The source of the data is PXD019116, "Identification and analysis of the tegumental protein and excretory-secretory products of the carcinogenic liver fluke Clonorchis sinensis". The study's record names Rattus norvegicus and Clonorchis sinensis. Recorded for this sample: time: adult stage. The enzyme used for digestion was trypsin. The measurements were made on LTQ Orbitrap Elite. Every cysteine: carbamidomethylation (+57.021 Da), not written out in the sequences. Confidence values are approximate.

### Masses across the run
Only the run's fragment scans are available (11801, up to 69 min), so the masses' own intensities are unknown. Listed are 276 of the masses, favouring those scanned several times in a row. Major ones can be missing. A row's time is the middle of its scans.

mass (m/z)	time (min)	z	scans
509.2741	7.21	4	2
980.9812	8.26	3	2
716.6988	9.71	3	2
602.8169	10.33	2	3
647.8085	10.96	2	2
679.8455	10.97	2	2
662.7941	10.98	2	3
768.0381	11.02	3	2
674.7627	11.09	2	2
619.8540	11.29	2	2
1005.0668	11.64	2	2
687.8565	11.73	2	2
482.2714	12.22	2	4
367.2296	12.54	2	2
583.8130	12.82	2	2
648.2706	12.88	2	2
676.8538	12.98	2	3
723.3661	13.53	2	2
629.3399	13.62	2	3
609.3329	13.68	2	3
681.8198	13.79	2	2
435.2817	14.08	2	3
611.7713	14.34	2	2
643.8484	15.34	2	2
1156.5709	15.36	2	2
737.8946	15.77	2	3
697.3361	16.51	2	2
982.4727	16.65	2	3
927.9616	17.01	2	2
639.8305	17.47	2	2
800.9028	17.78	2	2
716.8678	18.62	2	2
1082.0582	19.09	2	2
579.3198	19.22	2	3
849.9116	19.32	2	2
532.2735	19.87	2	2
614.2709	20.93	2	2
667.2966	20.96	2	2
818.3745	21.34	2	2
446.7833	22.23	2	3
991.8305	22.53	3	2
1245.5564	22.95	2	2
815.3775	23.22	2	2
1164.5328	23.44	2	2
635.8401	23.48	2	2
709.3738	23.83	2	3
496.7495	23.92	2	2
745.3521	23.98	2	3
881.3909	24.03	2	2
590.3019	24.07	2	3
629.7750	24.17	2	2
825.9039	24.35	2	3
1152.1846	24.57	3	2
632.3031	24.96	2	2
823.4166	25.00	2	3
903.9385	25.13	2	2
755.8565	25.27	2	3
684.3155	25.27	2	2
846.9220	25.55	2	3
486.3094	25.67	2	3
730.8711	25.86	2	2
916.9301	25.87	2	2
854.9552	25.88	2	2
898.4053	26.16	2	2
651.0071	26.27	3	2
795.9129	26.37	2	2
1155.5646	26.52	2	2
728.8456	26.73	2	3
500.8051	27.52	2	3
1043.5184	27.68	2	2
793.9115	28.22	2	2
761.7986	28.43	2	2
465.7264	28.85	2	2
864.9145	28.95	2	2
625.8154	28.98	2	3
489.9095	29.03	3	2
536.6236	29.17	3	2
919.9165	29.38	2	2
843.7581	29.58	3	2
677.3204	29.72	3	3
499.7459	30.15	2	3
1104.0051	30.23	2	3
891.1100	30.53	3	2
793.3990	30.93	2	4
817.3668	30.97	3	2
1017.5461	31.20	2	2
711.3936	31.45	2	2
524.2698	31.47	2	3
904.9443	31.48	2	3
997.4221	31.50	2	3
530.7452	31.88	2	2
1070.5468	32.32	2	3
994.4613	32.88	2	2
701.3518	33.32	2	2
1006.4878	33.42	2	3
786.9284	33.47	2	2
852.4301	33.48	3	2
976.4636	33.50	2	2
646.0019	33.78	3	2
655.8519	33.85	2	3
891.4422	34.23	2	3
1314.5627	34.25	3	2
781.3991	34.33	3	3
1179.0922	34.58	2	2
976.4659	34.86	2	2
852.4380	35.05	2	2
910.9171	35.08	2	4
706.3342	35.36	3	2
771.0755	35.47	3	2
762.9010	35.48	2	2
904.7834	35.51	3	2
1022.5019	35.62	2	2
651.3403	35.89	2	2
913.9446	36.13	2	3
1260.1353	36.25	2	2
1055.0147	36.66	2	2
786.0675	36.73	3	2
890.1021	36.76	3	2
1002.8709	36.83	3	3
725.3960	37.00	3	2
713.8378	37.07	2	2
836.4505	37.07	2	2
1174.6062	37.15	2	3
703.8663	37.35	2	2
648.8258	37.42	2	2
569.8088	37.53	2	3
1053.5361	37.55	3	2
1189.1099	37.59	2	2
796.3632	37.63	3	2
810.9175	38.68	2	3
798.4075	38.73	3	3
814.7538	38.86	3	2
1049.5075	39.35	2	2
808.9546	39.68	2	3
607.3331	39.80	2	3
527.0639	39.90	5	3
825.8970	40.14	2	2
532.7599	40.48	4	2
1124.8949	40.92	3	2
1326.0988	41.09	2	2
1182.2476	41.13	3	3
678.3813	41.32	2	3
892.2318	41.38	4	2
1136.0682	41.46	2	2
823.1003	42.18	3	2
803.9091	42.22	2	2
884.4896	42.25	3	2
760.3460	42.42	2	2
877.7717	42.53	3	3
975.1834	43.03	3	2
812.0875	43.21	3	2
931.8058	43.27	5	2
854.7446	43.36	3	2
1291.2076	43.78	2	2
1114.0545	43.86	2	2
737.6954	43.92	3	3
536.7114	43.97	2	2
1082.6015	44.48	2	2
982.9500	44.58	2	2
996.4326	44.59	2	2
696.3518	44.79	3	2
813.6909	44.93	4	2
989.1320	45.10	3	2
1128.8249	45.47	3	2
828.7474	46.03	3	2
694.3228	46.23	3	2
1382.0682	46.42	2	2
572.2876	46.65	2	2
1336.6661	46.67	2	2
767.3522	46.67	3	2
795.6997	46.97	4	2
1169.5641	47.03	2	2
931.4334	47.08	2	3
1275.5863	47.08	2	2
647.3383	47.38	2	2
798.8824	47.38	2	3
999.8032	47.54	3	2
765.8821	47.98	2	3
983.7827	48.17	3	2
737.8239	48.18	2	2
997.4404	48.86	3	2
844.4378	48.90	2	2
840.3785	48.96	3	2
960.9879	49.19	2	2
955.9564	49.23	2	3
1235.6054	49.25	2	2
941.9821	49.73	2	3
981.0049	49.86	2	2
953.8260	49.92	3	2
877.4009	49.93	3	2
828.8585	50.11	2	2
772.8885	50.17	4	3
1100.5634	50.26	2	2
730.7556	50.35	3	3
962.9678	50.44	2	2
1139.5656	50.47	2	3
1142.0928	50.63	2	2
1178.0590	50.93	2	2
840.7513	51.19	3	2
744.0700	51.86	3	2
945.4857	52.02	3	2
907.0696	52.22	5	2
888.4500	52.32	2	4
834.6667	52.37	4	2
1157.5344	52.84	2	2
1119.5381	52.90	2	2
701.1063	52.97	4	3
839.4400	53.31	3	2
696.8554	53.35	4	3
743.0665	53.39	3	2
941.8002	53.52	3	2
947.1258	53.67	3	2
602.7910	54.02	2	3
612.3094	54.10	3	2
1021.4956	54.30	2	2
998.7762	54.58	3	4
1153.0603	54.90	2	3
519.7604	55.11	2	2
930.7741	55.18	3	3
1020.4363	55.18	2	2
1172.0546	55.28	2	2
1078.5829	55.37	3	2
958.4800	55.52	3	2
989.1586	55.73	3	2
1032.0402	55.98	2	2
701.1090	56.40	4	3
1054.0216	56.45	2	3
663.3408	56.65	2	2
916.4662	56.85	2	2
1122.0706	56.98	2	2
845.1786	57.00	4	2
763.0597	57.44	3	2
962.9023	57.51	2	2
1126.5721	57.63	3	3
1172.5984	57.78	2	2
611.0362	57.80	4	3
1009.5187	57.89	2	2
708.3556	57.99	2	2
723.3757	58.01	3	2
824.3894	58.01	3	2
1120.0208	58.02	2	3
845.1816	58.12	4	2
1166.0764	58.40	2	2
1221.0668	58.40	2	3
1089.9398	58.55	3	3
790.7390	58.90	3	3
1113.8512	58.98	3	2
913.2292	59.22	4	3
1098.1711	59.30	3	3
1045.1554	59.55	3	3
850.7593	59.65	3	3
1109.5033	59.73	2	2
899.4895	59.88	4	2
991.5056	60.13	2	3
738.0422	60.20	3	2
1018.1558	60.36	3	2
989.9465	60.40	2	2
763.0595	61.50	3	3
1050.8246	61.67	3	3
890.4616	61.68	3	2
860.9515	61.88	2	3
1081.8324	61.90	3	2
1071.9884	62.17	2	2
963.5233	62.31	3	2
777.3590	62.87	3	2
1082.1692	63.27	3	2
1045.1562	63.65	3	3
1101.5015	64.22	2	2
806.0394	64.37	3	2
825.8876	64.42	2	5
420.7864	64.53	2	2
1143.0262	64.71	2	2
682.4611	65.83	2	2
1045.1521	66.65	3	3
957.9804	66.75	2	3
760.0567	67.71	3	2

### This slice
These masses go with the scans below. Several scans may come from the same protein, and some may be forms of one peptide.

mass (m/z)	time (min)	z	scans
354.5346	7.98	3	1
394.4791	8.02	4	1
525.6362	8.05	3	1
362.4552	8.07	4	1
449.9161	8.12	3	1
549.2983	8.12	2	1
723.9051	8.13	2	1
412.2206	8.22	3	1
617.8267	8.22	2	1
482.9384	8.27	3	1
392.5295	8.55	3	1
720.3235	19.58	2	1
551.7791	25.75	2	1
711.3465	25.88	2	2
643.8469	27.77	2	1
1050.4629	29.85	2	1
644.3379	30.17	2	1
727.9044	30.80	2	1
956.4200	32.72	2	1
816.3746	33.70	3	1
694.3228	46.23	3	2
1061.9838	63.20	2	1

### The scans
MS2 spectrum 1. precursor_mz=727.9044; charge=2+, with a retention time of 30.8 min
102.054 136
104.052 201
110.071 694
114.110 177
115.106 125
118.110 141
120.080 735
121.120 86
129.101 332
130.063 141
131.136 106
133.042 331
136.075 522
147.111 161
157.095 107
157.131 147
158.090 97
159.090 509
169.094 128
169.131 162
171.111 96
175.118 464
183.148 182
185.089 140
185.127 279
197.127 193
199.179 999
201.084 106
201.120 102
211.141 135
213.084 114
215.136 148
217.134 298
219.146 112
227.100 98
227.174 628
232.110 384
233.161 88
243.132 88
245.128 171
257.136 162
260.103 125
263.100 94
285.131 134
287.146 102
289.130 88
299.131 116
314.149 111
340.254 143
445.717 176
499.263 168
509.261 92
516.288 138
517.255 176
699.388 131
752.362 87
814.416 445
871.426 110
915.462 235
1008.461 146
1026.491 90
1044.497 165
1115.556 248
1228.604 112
Proposed peptides:
  LILAETPSNPLMR - 99%
Peak assignments: imm. E (102.054) | imm. M (104.052) | y(1)-NH3 (158.090) | y(1) (175.118) | a(2) (199.179) | b(2) (227.174) | y(2)-NH3 (289.130) | int. PSN (299.131) | b(3) (340.254) | y(4)-NH3 (499.263) | y(4) (516.288) | y(7) (814.416) | y(8) (915.462) | y(9)-H2O (1026.491) | y(9) (1044.497) | y(10) (1115.556) | y(11) (1228.604)

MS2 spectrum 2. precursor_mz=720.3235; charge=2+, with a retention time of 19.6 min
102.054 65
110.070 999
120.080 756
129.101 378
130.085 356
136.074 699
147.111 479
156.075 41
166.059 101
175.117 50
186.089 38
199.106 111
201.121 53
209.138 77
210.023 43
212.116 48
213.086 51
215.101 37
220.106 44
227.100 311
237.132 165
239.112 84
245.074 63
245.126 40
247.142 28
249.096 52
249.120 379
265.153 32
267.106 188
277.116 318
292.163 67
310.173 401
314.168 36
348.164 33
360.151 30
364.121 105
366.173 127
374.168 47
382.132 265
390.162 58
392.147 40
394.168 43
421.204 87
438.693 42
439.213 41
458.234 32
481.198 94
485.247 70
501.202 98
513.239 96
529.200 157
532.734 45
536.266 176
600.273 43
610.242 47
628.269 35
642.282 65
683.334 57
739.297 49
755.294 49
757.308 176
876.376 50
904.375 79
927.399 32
Proposed peptides:
  FEVHEDFPEYK - 99%
Peak assignments: imm. E (102.054) | imm. H (110.070) | imm. F (120.080) | y(1)-H2O (129.101) | y(1)-NH3 (130.085) | imm. Y (136.074) | y(1) (147.111) | int. PE-CO (199.106) | int. VH-CO (209.138) | int. PE (227.100) | int. VH (237.132) | int. HE-CO (239.112) | int. ED (245.074) | int. FP (245.126) | int. HE-H2O (249.096) | a(2) (249.120) | int. HE (267.106) | b(2) (277.116) | y(2)-H2O (292.163) | y(2) (310.173) | int. EVH-H2O (348.164) | int. DFP (360.151) | int. HED-H2O (364.121) | int. EVH (366.173) | int. FPE (374.168) | int. HED (382.132) | int. PEY (390.162) | y(3)-H2O (421.204) | y(3) (439.213) | int. VHED (481.198) | a(4) (485.247) | b(4) (513.239) | int. HEDF (529.200) | y(8)^2+ (532.734) | y(4) (536.266) | b(5) (642.282) | y(5) (683.334) | b(6)-H2O (739.297) | b(6) (757.308) | a(7) (876.376) | b(7) (904.375) | y(7) (927.399)

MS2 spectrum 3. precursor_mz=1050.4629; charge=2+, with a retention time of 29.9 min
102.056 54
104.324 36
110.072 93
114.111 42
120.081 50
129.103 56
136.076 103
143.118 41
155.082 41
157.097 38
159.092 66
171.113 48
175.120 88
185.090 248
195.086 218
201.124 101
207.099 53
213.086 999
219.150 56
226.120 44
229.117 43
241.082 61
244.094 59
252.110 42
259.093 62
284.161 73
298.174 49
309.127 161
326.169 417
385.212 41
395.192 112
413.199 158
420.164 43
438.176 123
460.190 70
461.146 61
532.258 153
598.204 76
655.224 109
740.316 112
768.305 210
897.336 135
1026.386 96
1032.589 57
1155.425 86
Proposed peptides:
  GHNECGIEEEATAGLPDLST - 99%
Peak assignments: y(1)-H2O (102.056) | imm. H (110.072) | b(2) (195.086) | y(2) (207.099) | b(3) (309.127) | int. LPD (326.169) | int. PDLS (413.199) | b(4)-H2O (420.164) | b(4) (438.176) | y(5) (532.258) | b(5) (598.204) | b(6) (655.224) | b(7) (768.305) | b(8) (897.336) | b(9) (1026.386) | b(10) (1155.425)

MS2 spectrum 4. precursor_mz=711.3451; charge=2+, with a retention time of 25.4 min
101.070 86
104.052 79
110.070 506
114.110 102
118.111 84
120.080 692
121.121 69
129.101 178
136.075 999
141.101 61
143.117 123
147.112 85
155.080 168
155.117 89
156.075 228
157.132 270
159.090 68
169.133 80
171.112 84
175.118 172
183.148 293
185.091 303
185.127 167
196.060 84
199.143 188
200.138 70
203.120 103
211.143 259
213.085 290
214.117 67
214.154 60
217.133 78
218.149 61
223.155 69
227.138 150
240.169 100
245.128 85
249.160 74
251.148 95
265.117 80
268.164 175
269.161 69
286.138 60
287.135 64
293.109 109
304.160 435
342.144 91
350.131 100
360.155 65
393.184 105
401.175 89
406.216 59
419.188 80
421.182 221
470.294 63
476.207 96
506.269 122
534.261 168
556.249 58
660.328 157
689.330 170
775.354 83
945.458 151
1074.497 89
Proposed peptides:
  ALYEGLDALGDRE - 99%
Peak assignments: imm. Y (136.075) | a(2) (157.132) | b(2) (185.127) | int. GLD (286.138) | y(2)-NH3 (287.135) | y(2) (304.160) | int. YEG (350.131) | y(3)-H2O (401.175) | y(3) (419.188) | y(4) (476.207) | y(6) (660.328) | y(7) (775.354) | y(9) (945.458) | y(10) (1074.497)

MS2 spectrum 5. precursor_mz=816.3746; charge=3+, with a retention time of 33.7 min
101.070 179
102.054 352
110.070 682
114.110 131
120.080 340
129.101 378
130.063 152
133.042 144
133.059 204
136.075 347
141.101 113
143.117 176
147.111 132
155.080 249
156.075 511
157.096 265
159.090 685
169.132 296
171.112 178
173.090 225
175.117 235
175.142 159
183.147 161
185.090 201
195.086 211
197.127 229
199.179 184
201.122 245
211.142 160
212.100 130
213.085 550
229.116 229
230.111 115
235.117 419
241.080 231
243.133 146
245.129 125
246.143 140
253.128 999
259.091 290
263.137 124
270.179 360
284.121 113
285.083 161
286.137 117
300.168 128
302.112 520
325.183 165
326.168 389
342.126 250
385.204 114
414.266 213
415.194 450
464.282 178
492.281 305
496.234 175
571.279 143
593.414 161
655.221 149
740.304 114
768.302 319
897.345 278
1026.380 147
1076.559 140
Against scan 3, the neutral mass is about 347.19 Da heavier. Shared peaks include that scan's b(2), b(6), b(7), b(8) and b(9).
Proposed peptides:
  GHNECGIEEEATAGLPDLSTIPH - 85%
Peak assignments: imm. E (102.054) | imm. H (110.070) | imm. C(cam) (133.042) | y(1) (156.075) | b(2) (195.086) | int. TAG-H2O (212.100) | int. TAG (230.111) | y(2)-H2O (235.117) | y(2) (253.128) | y(6)-H2O^2+ (325.183) | int. LPD (326.168) | b(6) (655.221) | a(7) (740.304) | b(7) (768.302) | b(8) (897.345) | b(9) (1026.380)

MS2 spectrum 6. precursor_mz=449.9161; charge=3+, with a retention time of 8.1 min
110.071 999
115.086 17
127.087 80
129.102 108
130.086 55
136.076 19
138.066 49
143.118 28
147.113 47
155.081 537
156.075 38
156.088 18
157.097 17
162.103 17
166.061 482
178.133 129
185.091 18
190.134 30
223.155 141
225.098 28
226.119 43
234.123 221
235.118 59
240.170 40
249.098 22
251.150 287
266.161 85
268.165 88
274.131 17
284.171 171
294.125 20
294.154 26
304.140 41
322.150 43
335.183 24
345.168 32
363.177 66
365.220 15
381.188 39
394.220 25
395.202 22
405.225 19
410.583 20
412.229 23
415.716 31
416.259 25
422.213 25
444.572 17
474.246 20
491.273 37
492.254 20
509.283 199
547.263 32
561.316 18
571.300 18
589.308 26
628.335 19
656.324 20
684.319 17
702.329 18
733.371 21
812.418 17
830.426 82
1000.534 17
Proposed peptides:
  IHPGLPSHPQHK - 99%
Peak assignments: imm. H (110.071) | int. PG-CO (127.087) | y(1)-H2O (129.102) | y(1)-NH3 (130.086) | y(1) (147.113) | int. PG (155.081) | int. PS-CO (157.097) | int. PS (185.091) | a(2) (223.155) | int. SH (225.098) | int. PQ (226.119) | int. HP (235.118) | b(2) (251.150) | y(2)-H2O (266.161) | int. PGL (268.165) | y(2) (284.171) | int. PSH-H2O (304.140) | int. PSH (322.150) | int. HPQ (363.177) | int. PGLP (365.220) | y(3)-H2O (394.220) | y(3)-NH3 (395.202) | b(4) (405.225) | y(3) (412.229) | y(7)^2+ (415.716) | y(4)-H2O (491.273) | y(4)-NH3 (492.254) | y(4) (509.283) | int. PSHPQ (547.263) | int. PGLPSH (589.308) | int. PSHPQH (684.319) | y(6) (733.371) | y(7)-H2O (812.418) | y(7) (830.426) | y(9) (1000.534)

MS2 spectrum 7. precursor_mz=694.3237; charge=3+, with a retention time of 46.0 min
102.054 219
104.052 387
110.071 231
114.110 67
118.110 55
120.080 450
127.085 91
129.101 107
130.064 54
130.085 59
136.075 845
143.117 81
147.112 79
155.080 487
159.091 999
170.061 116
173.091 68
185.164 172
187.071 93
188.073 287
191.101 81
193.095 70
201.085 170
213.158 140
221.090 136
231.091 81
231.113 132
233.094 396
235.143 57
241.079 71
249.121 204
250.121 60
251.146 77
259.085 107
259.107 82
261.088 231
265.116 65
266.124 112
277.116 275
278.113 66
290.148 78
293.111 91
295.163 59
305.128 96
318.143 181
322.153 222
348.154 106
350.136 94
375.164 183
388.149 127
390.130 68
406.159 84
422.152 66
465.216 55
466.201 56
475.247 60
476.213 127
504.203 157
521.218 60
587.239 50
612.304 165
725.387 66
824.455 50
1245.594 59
Proposed peptides:
  MEEFEAVYEEVLHQAEK - 99%
Peak assignments: imm. E (102.054) | imm. M (104.052) | imm. H (110.071) | imm. F (120.080) | y(1)-H2O (129.101) | y(1)-NH3 (130.085) | imm. Y (136.075) | y(1) (147.112) | a(2) (233.094) | b(2) (261.088) | int. FEA (348.154) | int. EEF-H2O (388.149) | b(3) (390.130) | int. EEF (406.159) | int. YEE (422.152) | int. HQAE (466.201) | y(4) (475.247) | int. VYEE (521.218) | y(5) (612.304) | y(6) (725.387) | y(7) (824.455) | y(10) (1245.594)

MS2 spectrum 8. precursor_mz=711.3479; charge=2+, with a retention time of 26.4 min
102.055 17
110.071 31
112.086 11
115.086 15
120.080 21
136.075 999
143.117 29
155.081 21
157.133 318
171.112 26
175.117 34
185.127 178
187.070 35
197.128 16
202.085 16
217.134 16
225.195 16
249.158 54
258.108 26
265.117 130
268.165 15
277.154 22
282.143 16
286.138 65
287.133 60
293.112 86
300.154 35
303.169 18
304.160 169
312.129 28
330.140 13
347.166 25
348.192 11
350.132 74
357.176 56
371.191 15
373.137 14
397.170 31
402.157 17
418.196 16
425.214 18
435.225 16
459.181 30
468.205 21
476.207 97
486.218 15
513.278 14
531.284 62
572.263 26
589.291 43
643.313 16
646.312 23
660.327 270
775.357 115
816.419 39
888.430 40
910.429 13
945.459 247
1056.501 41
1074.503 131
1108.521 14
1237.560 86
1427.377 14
The same precursor as scan 4. Recurring here: that scan's b(2), y(2), y(4), y(6), y(7), y(9) and y(10).
Proposed peptides:
  ALYEGLDALGDRE - 99%
Peak assignments: imm. E (102.055) | imm. R-NH3 (112.086) | imm. Y (136.075) | int. GL-CO (143.117) | a(2) (157.133) | int. GL (171.112) | b(2) (185.127) | int. EG (187.070) | int. LY-CO (249.158) | int. YE-CO (265.117) | int. LY (277.154) | int. EGL-H2O (282.143) | int. GLD (286.138) | y(2)-NH3 (287.133) | int. YE (293.112) | int. EGL (300.154) | y(2) (304.160) | b(3) (348.192) | int. YEG (350.132) | int. GLDA (357.176) | y(3)-NH3 (402.157) | y(4)-NH3 (459.181) | y(4) (476.207) | y(5)-NH3 (572.263) | y(5) (589.291) | y(6) (660.327) | y(7) (775.357) | y(8) (888.430) | y(9) (945.459) | y(10)-H2O (1056.501) | y(10) (1074.503) | y(11) (1237.560)

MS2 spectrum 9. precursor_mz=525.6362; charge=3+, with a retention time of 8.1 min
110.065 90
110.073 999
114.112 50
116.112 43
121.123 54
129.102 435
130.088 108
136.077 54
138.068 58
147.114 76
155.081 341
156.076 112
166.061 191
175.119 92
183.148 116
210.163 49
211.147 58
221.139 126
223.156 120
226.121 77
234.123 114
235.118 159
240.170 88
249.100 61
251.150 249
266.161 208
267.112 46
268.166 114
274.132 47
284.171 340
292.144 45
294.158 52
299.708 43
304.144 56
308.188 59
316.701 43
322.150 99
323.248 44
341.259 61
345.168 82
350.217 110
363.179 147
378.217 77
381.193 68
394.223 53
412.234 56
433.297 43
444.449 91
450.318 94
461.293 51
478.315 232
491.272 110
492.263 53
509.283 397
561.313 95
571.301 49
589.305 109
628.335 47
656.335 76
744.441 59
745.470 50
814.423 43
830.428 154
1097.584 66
Against scan 6, the neutral mass is about 227.16 Da heavier. Shared peaks include scan 6's y(1), y(2), y(3), y(4) and y(7). Shifted by that mass: scan 6's b(2) to 478.315 (b(4) here).
Proposed peptides:
  KVIHPGLPSHPQHK - 99%
Peak assignments: imm. H (110.073) | y(1)-H2O (129.102) | y(1)-NH3 (130.088) | y(1) (147.114) | b(2)-H2O (210.163) | b(2)-NH3 (211.147) | y(2)-H2O (266.161) | int. PGL (268.166) | y(2) (284.171) | b(6)-NH3^2+ (308.188) | b(6)^2+ (316.701) | int. PSH (322.150) | b(3)-H2O (323.248) | b(3) (341.259) | int. VIH (350.217) | int. HPQ (363.179) | y(3)-H2O (394.223) | y(3) (412.234) | a(4) (450.318) | b(4)-NH3 (461.293) | b(4) (478.315) | y(4)-H2O (491.272) | y(4)-NH3 (492.263) | y(4) (509.283) | b(7) (745.470) | y(7) (830.428) | y(10) (1097.584)

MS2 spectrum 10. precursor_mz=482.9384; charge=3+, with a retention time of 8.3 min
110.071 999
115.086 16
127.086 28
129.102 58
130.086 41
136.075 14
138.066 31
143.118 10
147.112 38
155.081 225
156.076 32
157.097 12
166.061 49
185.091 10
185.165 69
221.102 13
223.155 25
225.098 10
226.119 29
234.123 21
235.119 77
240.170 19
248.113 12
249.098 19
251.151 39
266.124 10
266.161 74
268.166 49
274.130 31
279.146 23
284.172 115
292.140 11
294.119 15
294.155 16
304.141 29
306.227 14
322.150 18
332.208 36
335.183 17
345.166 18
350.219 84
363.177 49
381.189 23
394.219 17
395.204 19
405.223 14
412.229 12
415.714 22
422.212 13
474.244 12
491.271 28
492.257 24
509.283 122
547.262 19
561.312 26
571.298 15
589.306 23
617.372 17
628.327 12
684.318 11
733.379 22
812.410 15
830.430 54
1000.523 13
Compared with scan 6, this peptide measures about 99.07 Da heavier. The peaks in common include that scan's y(1), y(2), y(3), y(4), y(6), y(7), y(7)^2+ and y(9). Shifted by that mass: that scan's b(2) to 350.219 (b(3) here).
Proposed peptides:
  VIHPGLPSHPQHK - 99%
Peak assignments: imm. H (110.071) | int. PG-CO (127.086) | y(1)-H2O (129.102) | y(1)-NH3 (130.086) | y(1) (147.112) | int. PG (155.081) | int. PS-CO (157.097) | int. PS (185.091) | a(2) (185.165) | int. IH-CO (223.155) | int. SH (225.098) | int. PQ (226.119) | int. HP (235.119) | int. IH (251.151) | int. QH (266.124) | y(2)-H2O (266.161) | int. PGL (268.166) | y(2) (284.172) | int. HPG (292.140) | int. PSH-H2O (304.141) | int. PSH (322.150) | b(3)-H2O (332.208) | b(3) (350.219) | int. HPQ (363.177) | y(3)-H2O (394.219) | y(3)-NH3 (395.204) | int. IHPG (405.223) | y(3) (412.229) | y(7)^2+ (415.714) | y(4)-H2O (491.271) | y(4)-NH3 (492.257) | y(4) (509.283) | int. PSHPQ (547.262) | int. PGLPSH (589.306) | b(6) (617.372) | int. PSHPQH (684.318) | y(6) (733.379) | y(7)-H2O (812.410) | y(7) (830.430) | y(9) (1000.523)

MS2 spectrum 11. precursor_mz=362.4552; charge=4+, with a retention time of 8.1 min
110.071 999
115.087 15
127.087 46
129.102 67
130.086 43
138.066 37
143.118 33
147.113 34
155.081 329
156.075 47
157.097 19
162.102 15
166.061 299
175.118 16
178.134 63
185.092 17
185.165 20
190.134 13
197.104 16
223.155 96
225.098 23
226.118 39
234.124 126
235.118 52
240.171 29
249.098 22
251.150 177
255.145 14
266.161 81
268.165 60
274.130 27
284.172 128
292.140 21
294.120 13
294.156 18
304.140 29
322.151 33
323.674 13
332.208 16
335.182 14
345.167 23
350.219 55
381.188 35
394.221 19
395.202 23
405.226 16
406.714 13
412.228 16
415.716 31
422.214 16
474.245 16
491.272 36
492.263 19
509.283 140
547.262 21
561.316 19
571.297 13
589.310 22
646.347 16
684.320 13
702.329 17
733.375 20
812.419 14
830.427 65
The same neutral mass as scan 10, in a different charge state and at about the same time. Recurring here: that scan's b(3), y(1), y(2), y(3), y(4), y(6), y(7) and y(7)^2+.
Proposed peptides:
  VIHPGLPSHPQHK - 99%
Peak assignments: imm. H (110.071) | int. PG-CO (127.087) | y(1)-H2O (129.102) | y(1)-NH3 (130.086) | y(1) (147.113) | int. PG (155.081) | int. PS-CO (157.097) | int. PS (185.092) | a(2) (185.165) | int. SH-CO (197.104) | int. IH-CO (223.155) | int. SH (225.098) | int. PQ (226.118) | int. HP (235.118) | int. IH (251.150) | y(4)^2+ (255.145) | y(2)-H2O (266.161) | int. PGL (268.165) | y(2) (284.172) | int. HPG (292.140) | int. PSH-H2O (304.140) | int. PSH (322.151) | y(5)^2+ (323.674) | b(3)-H2O (332.208) | b(3) (350.219) | y(3)-H2O (394.221) | y(3)-NH3 (395.202) | int. IHPG (405.226) | y(7)-H2O^2+ (406.714) | y(3) (412.228) | y(7)^2+ (415.716) | y(4)-H2O (491.272) | y(4) (509.283) | int. PSHPQ (547.262) | int. PGLPSH (589.310) | y(5) (646.347) | int. PSHPQH (684.320) | y(6) (733.375) | y(7)-H2O (812.419) | y(7) (830.427)

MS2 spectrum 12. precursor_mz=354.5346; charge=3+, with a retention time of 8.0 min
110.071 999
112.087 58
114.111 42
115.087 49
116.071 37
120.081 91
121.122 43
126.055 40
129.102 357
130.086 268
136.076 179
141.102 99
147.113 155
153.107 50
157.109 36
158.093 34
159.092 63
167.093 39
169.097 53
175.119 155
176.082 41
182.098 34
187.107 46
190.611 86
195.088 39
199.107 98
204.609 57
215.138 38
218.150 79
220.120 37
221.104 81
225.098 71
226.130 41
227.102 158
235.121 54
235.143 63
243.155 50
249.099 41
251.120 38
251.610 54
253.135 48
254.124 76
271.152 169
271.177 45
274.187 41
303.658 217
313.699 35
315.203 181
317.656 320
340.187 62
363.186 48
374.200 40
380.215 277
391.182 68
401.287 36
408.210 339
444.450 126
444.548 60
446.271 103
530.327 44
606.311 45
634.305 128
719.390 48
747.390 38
Proposed peptides:
  RNHPELPAK - 99%
Peak assignments: imm. H (110.071) | imm. R-NH3 (112.087) | y(1)-H2O (129.102) | y(1)-NH3 (130.086) | int. PA-CO (141.102) | y(1) (147.113) | int. PA (169.097) | int. PE-CO (199.107) | b(3)^2+ (204.609) | y(2) (218.150) | int. PE (227.102) | int. HP (235.121) | a(2) (243.155) | b(4)^2+ (253.135) | b(2)-NH3 (254.124) | b(2) (271.152) | y(3) (315.203) | b(5)^2+ (317.656) | int. PEL (340.187) | b(6)^2+ (374.200) | a(3) (380.215) | b(3)-NH3 (391.182) | b(3) (408.210) | a(5) (606.311) | b(5) (634.305) | a(6) (719.390) | b(6) (747.390)

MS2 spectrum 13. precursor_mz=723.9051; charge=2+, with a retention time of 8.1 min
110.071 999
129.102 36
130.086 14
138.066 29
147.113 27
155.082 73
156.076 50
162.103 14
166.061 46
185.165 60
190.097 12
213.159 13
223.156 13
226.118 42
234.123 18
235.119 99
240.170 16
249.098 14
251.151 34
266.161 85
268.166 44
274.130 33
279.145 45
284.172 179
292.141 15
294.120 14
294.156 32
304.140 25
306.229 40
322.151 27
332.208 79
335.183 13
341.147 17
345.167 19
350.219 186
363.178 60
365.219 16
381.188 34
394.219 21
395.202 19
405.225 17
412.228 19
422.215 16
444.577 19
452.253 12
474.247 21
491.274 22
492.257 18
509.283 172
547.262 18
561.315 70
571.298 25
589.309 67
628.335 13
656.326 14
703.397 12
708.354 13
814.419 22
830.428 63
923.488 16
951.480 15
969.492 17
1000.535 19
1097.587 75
The same neutral mass as scan 10, at another charge and at about the same time. The peaks in common include that scan's b(3), y(1), y(2), y(3), y(4), y(7) and y(9).
Proposed peptides:
  VIHPGLPSHPQHK - 90%
Peak assignments: imm. H (110.071) | y(1)-H2O (129.102) | y(1)-NH3 (130.086) | y(1) (147.113) | int. PG (155.082) | a(2) (185.165) | b(2) (213.159) | int. IH-CO (223.156) | int. PQ (226.118) | int. HP (235.119) | int. IH (251.151) | y(2)-H2O (266.161) | int. PGL (268.166) | y(2) (284.172) | int. HPG (292.141) | int. PSH-H2O (304.140) | int. PSH (322.151) | b(3)-H2O (332.208) | b(3) (350.219) | int. HPQ (363.178) | int. PGLP (365.219) | y(3)-H2O (394.219) | y(3)-NH3 (395.202) | int. IHPG (405.225) | y(3) (412.228) | int. PGLPS (452.253) | y(4)-H2O (491.274) | y(4)-NH3 (492.257) | y(4) (509.283) | int. PSHPQ (547.262) | int. PGLPSH (589.309) | y(7) (830.428) | y(9) (1000.535) | y(10) (1097.587)

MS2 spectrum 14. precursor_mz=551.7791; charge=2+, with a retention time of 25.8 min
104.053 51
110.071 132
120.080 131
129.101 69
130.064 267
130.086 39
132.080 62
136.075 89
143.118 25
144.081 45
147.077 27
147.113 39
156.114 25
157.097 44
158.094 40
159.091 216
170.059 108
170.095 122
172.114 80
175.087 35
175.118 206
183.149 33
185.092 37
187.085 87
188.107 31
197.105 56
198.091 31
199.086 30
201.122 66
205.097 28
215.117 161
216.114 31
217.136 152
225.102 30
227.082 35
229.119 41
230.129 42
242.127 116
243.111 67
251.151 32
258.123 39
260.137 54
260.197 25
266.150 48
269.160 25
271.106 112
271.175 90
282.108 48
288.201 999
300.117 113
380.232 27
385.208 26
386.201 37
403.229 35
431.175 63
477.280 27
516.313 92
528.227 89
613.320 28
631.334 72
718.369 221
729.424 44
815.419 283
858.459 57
Proposed peptides:
  WTPSDLDIR - 99%
Peak assignments: int. PS-CO (157.097) | y(1)-NH3 (158.094) | imm. W (159.091) | y(1) (175.118) | int. PS (185.092) | int. DL-CO (201.122) | int. DL (229.119) | a(2) (260.137) | y(2)-NH3 (271.175) | int. PSD-H2O (282.108) | y(2) (288.201) | int. PSD (300.117) | y(3)-NH3 (386.201) | y(3) (403.229) | int. SDLD (431.175) | y(4) (516.313) | int. PSDLD (528.227) | y(5) (631.334) | y(6) (718.369) | y(7) (815.419)

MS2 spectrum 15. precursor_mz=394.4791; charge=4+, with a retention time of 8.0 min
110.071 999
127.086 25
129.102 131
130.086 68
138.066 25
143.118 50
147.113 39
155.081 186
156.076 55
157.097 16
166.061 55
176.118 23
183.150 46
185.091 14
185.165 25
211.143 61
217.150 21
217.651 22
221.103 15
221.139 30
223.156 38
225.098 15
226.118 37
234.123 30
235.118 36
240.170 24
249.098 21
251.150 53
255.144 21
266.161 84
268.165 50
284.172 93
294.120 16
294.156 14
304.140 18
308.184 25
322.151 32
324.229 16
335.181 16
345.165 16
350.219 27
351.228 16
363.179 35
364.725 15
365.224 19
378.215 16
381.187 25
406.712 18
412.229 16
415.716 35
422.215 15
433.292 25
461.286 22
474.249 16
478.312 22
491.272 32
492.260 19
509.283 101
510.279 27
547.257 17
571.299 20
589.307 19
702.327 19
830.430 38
Same neutral mass as scan 9, in a different charge state and at about the same time. Recurring here: that scan's b(4), y(1), y(2), y(3), y(4) and y(7).
Proposed peptides:
  KVIHPGLPSHPQHK - 90%
Peak assignments: imm. H (110.071) | int. PG-CO (127.086) | y(1)-H2O (129.102) | y(1)-NH3 (130.086) | y(1) (147.113) | int. PG (155.081) | int. PS-CO (157.097) | int. PS (185.091) | b(2)-NH3 (211.143) | int. IH-CO (223.156) | int. SH (225.098) | int. PQ (226.118) | int. HP (235.118) | int. IH (251.150) | y(4)^2+ (255.144) | y(2)-H2O (266.161) | int. PGL (268.165) | y(2) (284.172) | int. PSH-H2O (304.140) | b(6)-NH3^2+ (308.184) | int. PSH (322.151) | b(3)-NH3 (324.229) | int. VIH (350.219) | int. HPQ (363.179) | b(7)-NH3^2+ (364.725) | y(7)-H2O^2+ (406.712) | y(3) (412.229) | y(7)^2+ (415.716) | b(4)-NH3 (461.286) | b(4) (478.312) | y(4)-H2O (491.272) | y(4)-NH3 (492.260) | y(4) (509.283) | int. PGLPSH (589.307) | y(7) (830.430)

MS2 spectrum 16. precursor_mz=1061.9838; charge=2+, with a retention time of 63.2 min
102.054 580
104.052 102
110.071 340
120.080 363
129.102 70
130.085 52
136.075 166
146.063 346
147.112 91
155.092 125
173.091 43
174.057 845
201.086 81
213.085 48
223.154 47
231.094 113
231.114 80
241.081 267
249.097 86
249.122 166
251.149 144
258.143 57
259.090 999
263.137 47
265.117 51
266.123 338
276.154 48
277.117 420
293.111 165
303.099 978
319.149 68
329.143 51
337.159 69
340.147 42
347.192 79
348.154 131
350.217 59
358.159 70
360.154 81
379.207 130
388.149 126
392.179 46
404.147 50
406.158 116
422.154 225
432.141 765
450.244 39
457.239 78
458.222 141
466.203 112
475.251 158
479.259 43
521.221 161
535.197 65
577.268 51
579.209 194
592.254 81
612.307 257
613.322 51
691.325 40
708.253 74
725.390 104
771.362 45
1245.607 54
Relative to scan 7, this peptide measures about 42.00 Da heavier. The peaks in common include scan 7's y(1), y(4), y(5), y(6) and y(10). Moved by the same mass: that scan's b(2) to 303.099, b(3) to 432.141.
Proposed peptides:
  [Acetyl]-MEEFEAVYEEVLHQAEK - 99%
Peak assignments: imm. E (102.054) | imm. M (104.052) | imm. H (110.071) | imm. F (120.080) | y(1)-H2O (129.102) | y(1)-NH3 (130.085) | imm. Y (136.075) | a(1) (146.063) | y(1) (147.112) | int. EA-CO (173.091) | b(1) (174.057) | int. EA (201.086) | int. LH-CO (223.154) | int. EE-H2O (241.081) | int. EF-CO (249.122) | int. LH (251.149) | y(2)-H2O (258.143) | int. EE (259.090) | int. VY (263.137) | int. YE-CO (265.117) | int. HQ (266.123) | y(2) (276.154) | int. EF (277.117) | int. YE (293.111) | b(2) (303.099) | int. QAE (329.143) | int. HQA (337.159) | int. EEV-H2O (340.147) | y(3) (347.192) | int. FEA (348.154) | int. VLH (350.217) | int. EEV (358.159) | int. LHQ (379.207) | int. EEF-H2O (388.149) | int. VYE (392.179) | a(3) (404.147) | int. EEF (406.158) | int. YEE (422.154) | b(3) (432.141) | int. LHQA (450.244) | y(4)-H2O (457.239) | y(4)-NH3 (458.222) | int. HQAE (466.203) | y(4) (475.251) | int. EVLH (479.259) | int. VYEE (521.221) | int. EEFE (535.197) | b(4) (579.209) | y(5) (612.307) | b(5) (708.253) | y(6) (725.390) | y(10) (1245.607)

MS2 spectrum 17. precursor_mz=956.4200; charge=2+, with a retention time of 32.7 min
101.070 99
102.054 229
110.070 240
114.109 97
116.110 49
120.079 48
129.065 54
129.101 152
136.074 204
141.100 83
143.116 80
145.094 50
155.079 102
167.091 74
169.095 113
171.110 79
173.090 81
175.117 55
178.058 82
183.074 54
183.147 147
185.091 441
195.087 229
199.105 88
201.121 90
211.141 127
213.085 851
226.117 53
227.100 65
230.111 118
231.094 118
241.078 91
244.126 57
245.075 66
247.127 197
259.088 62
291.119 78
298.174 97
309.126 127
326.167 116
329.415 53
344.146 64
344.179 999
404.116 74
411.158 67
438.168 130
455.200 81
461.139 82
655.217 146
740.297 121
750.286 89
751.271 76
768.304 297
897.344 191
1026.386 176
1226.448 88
Compared with scan 3, this peptide measures about 188.09 Da lighter. The peaks in common include that scan's b(2), b(3), b(4), b(6), b(7), b(8) and b(9). Moved by the same mass: that scan's y(5) to 344.179 (y(3) here).
Proposed peptides:
  GHNECGIEEEATAGLPDL - 99%
Peak assignments: imm. E (102.054) | imm. H (110.070) | a(2) (167.091) | b(2) (195.087) | int. ATA-H2O (226.117) | int. TAG (230.111) | int. ATA (244.126) | y(2) (247.127) | b(3)-H2O (291.119) | b(3) (309.126) | y(3)-H2O (326.167) | y(3) (344.179) | b(4) (438.168) | int. NECG (461.139) | b(6) (655.217) | b(7)-H2O (750.286) | b(7)-NH3 (751.271) | b(7) (768.304) | b(8) (897.344) | b(9) (1026.386)

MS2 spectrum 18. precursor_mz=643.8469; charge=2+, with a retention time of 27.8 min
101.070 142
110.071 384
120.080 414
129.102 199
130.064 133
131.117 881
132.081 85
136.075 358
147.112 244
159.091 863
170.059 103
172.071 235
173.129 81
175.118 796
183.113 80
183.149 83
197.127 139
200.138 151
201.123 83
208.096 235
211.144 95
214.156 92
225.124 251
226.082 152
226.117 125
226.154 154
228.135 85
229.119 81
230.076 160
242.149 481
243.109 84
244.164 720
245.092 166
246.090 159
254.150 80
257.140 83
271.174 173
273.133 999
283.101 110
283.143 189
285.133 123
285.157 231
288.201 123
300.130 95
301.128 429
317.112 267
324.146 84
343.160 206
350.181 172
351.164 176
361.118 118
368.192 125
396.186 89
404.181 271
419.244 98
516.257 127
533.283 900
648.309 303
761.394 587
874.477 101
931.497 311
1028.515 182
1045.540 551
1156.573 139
Proposed peptides:
  LQNGILDNMIR - 99%
Peak assignments: imm. Q (101.070) | y(1) (175.118) | a(2) (214.156) | b(2)-NH3 (225.124) | b(2) (242.149) | y(2)-NH3 (271.174) | int. NGI (285.157) | y(2) (288.201) | int. QNG (300.130) | int. LDN (343.160) | int. DNM (361.118) | b(4)-NH3 (396.186) | y(3) (419.244) | y(4)-NH3 (516.257) | y(4) (533.283) | y(5) (648.309) | y(6) (761.394) | y(7) (874.477) | y(8) (931.497) | y(9)-NH3 (1028.515) | y(9) (1045.540) | y(10)-NH3 (1156.573)

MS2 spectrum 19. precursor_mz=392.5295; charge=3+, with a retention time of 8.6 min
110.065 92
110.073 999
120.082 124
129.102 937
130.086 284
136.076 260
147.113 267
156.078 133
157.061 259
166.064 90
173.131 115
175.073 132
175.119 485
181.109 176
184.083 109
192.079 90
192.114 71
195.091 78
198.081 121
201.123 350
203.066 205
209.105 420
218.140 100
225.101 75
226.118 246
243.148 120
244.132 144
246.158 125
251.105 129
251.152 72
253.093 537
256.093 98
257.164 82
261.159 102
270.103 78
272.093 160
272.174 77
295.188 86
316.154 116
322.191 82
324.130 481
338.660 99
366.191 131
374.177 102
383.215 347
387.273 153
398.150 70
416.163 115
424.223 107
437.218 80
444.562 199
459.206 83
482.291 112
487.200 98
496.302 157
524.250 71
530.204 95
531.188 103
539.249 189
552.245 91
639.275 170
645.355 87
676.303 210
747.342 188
Proposed peptides:
  ISDIAHDYNK - 99%
Peak assignments: imm. H (110.073) | y(1)-H2O (129.102) | y(1)-NH3 (130.086) | imm. Y (136.076) | y(1) (147.113) | a(2) (173.131) | b(2) (201.123) | y(2)-H2O (243.148) | y(2)-NH3 (244.132) | y(2) (261.159) | b(3) (316.154) | int. IAH (322.191) | int. AHD (324.130) | y(5)^2+ (338.660) | y(6)^2+ (374.177) | y(3) (424.223) | int. DIAH (437.218) | int. AHDY (487.200) | int. HDYN (530.204) | y(4) (539.249) | y(5) (676.303) | y(6) (747.342)

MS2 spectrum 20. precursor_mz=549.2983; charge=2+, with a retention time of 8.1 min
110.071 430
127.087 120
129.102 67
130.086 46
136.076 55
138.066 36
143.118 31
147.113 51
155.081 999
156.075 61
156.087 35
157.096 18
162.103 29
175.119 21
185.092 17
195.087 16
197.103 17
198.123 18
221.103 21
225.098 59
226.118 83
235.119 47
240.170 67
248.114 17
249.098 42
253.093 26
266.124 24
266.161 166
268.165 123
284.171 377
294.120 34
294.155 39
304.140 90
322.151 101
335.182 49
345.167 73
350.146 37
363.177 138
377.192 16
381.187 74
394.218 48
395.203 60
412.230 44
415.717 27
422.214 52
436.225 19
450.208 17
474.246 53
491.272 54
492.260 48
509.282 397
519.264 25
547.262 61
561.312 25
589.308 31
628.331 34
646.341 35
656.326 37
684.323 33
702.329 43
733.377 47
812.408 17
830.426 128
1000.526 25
Relative to scan 6, this peptide measures about 250.14 Da lighter. Shared peaks include scan 6's y(1), y(2), y(3), y(4), y(6), y(7), y(7)^2+ and y(9). Moved by the same mass: scan 6's b(4) to 155.081 (b(2) here).
Proposed peptides:
  PGLPSHPQHK - 99%
Peak assignments: imm. H (110.071) | a(2) (127.087) | y(1)-H2O (129.102) | y(1)-NH3 (130.086) | y(1) (147.113) | b(2) (155.081) | int. PS-CO (157.096) | int. PS (185.092) | int. SH-CO (197.103) | int. PQ-CO (198.123) | int. SH (225.098) | int. PQ (226.118) | int. HP (235.119) | a(3) (240.170) | int. QH (266.124) | y(2)-H2O (266.161) | b(3) (268.165) | y(2) (284.171) | int. PSH-H2O (304.140) | int. PSH (322.151) | int. HPQ (363.177) | y(3)-H2O (394.218) | y(3)-NH3 (395.203) | y(3) (412.230) | y(7)^2+ (415.717) | int. SHPQ (450.208) | y(4)-H2O (491.272) | y(4)-NH3 (492.260) | y(4) (509.282) | int. PSHPQ (547.262) | a(6) (561.312) | b(6) (589.308) | y(5) (646.341) | int. PSHPQH (684.323) | y(6) (733.377) | y(7)-H2O (812.408) | y(7) (830.426) | y(9) (1000.526)

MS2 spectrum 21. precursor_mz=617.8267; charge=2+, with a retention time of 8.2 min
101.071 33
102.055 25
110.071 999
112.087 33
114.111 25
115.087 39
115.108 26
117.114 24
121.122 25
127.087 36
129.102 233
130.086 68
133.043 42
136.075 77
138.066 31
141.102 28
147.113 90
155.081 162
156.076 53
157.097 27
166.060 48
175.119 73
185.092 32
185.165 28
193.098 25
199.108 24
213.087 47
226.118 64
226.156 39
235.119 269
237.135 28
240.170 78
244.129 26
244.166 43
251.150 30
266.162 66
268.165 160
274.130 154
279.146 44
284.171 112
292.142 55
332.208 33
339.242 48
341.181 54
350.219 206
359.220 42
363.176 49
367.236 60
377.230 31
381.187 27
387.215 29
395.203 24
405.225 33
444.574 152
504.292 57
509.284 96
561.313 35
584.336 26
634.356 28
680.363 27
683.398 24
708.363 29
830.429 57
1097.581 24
Compared with scan 6, this peptide measures about 113.09 Da lighter. The peaks in common include that scan's y(1), y(2), y(4) and y(7). Shifted by that mass: that scan's b(4) to 292.142 (b(3) here).
Proposed peptides:
  HPGLPSHPQHK - 99%
Peak assignments: imm. Q (101.071) | imm. H (110.071) | int. PG-CO (127.087) | y(1)-H2O (129.102) | y(1)-NH3 (130.086) | y(1) (147.113) | int. PG (155.081) | int. PS-CO (157.097) | int. PS (185.092) | int. PQ (226.118) | b(2) (235.119) | y(2)-H2O (266.162) | int. PGL (268.165) | b(3)-H2O (274.130) | y(2) (284.171) | b(3) (292.142) | int. HPQ (363.176) | a(4) (377.230) | b(4)-H2O (387.215) | y(3)-NH3 (395.203) | b(4) (405.225) | y(4) (509.284) | b(7)-H2O (708.363) | y(7) (830.429) | y(10) (1097.581)

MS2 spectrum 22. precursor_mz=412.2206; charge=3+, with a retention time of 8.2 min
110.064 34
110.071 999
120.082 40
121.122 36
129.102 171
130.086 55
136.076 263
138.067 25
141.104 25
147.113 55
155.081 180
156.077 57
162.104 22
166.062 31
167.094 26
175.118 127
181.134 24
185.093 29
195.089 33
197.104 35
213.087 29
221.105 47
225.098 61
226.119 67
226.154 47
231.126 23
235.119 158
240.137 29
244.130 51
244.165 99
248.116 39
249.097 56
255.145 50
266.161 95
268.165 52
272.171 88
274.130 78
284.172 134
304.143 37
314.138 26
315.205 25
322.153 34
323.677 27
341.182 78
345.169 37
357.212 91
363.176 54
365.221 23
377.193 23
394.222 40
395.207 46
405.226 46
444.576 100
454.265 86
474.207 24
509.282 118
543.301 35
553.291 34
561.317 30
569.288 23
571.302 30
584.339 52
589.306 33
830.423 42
Same neutral mass as scan 21, in a different charge state and at about the same time. Shared peaks include scan 21's b(2), b(4), y(1), y(2), y(4) and y(7).
Proposed peptides:
  HPGLPSHPQHK - 99%
Peak assignments: imm. H (110.071) | y(1)-H2O (129.102) | y(1)-NH3 (130.086) | y(1) (147.113) | int. PG (155.081) | int. PS (185.093) | int. SH-CO (197.104) | int. SH (225.098) | int. PQ (226.119) | b(2) (235.119) | y(4)^2+ (255.145) | y(2)-H2O (266.161) | int. PGL (268.165) | b(3)-H2O (274.130) | y(2) (284.172) | int. PSH-H2O (304.143) | int. PSH (322.153) | y(5)^2+ (323.677) | int. HPQ (363.176) | int. PGLP (365.221) | y(3)-H2O (394.222) | y(3)-NH3 (395.207) | b(4) (405.226) | y(4) (509.282) | a(6) (561.317) | b(6)-H2O (571.302) | b(6) (589.306) | y(7) (830.423)

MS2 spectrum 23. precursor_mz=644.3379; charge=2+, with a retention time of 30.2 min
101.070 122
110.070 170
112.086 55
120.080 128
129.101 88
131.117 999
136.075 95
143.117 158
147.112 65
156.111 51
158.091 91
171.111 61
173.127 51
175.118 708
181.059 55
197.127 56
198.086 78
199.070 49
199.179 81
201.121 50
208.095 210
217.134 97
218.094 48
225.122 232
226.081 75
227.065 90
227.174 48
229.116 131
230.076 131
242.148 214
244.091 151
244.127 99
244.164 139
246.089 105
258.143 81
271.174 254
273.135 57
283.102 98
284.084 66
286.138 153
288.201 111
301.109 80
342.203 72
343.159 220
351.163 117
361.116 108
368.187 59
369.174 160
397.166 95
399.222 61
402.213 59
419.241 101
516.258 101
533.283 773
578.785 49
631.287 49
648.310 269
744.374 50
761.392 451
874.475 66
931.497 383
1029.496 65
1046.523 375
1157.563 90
Against scan 18, the neutral mass is about 0.98 Da heavier. Recurring here: scan 18's y(1), y(2), y(3), y(4), y(5), y(6), y(7) and y(8). Shifted by that mass: that scan's y(9) to 1046.523.
Proposed peptides:
  LQN[Deamidated]GILDNMIR - 99%
Peak assignments: imm. Q (101.070) | imm. R-NH3 (112.086) | int. GI-CO (143.117) | y(1)-NH3 (158.091) | int. GI (171.111) | y(1) (175.118) | int. IL-CO (199.179) | int. LD-CO (201.121) | int. NM-CO (218.094) | b(2)-NH3 (225.122) | int. IL (227.174) | int. LD (229.116) | int. DN (230.076) | b(2) (242.148) | int. QN[Deamidated] (244.091) | int. NM (246.089) | y(2)-NH3 (271.174) | int. N[Deamidated]GI (286.138) | y(2) (288.201) | int. ILD (342.203) | int. LDN (343.159) | int. DNM (361.116) | b(4)-NH3 (397.166) | int. N[Deamidated]GIL (399.222) | y(3)-NH3 (402.213) | y(3) (419.241) | y(4)-NH3 (516.258) | y(4) (533.283) | y(10)-H2O^2+ (578.785) | y(5)-NH3 (631.287) | y(5) (648.310) | y(6) (761.392) | y(7) (874.475) | y(8) (931.497) | y(9)-NH3 (1029.496) | y(9) (1046.523) | y(10)-NH3 (1157.563)

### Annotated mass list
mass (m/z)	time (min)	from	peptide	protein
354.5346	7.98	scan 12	RNHPELPAK	Cystathionine gamma-lyase (A0A8T1M4K3)
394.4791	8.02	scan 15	KVIHPGLPSHPQHK	Cystathionine gamma-lyase (A0A8T1M4K3)
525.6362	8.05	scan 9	KVIHPGLPSHPQHK	Cystathionine gamma-lyase (A0A8T1M4K3)
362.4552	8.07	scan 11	VIHPGLPSHPQHK	Cystathionine gamma-lyase (A0A8T1M4K3)
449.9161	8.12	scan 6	IHPGLPSHPQHK	Cystathionine gamma-lyase (A0A8T1M4K3)
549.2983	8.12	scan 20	PGLPSHPQHK	Cystathionine gamma-lyase (A0A8T1M4K3)
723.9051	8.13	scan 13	VIHPGLPSHPQHK	Cystathionine gamma-lyase (A0A8T1M4K3)
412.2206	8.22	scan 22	HPGLPSHPQHK	Cystathionine gamma-lyase (A0A8T1M4K3)
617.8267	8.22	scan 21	HPGLPSHPQHK	Cystathionine gamma-lyase (A0A8T1M4K3)
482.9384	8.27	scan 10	VIHPGLPSHPQHK	Cystathionine gamma-lyase (A0A8T1M4K3)
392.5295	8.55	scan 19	ISDIAHDYNK	Cystathionine gamma-lyase (A0A8T1M4K3)
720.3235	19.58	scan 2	FEVHEDFPEYK	Cathepsin B-like cysteine proteinase (A0A8T1MYE0)
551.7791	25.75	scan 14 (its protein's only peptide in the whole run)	WTPSDLDIR	Cofilin (A0A8T1LZI3) (rests on one peptide)
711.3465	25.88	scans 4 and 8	ALYEGLDALGDRE	Cystathionine gamma-lyase (A0A8T1M4K3)
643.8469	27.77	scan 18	LQNGILDNMIR	Cystathionine gamma-lyase (A0A8T1M4K3)
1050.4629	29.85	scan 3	GHNECGIEEEATAGLPDLST	Cathepsin B-like cysteine proteinase (A0A8T1MYE0)
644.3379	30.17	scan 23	LQN[Deamidated]GILDNMIR	Cystathionine gamma-lyase (A0A8T1M4K3)
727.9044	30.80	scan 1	LILAETPSNPLMR	Cystathionine gamma-lyase (A0A8T1M4K3)
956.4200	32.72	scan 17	GHNECGIEEEATAGLPDL	Cathepsin B-like cysteine proteinase (A0A8T1MYE0)
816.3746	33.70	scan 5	GHNECGIEEEATAGLPDLSTIPH	Cathepsin B-like cysteine proteinase (A0A8T1MYE0)
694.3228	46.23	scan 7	MEEFEAVYEEVLHQAEK	Cystathionine gamma-lyase (A0A8T1M4K3)
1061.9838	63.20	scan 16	[Acetyl]-MEEFEAVYEEVLHQAEK	Cystathionine gamma-lyase (A0A8T1M4K3)

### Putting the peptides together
- Scans 1, 4, 6, 7, 8, 9, 10, 11, 12, 13, 15, 16, 18, 19, 20, 21, 22 and 23: 11 peptides of Cystathionine gamma-lyase (CSKR_101598, A0A8T1M4K3). These scans cover residues 1-17, 165-177, 184-193, 241-249, 302-315, 379-389 and 403-415 of its 415 residues.
- Scans 2, 3, 5 and 17: 4 peptides of Cathepsin B-like cysteine proteinase (CSKR_204016, A0A8T1MYE0). These scans cover residues 258-268 and 320-342 of its 343 residues.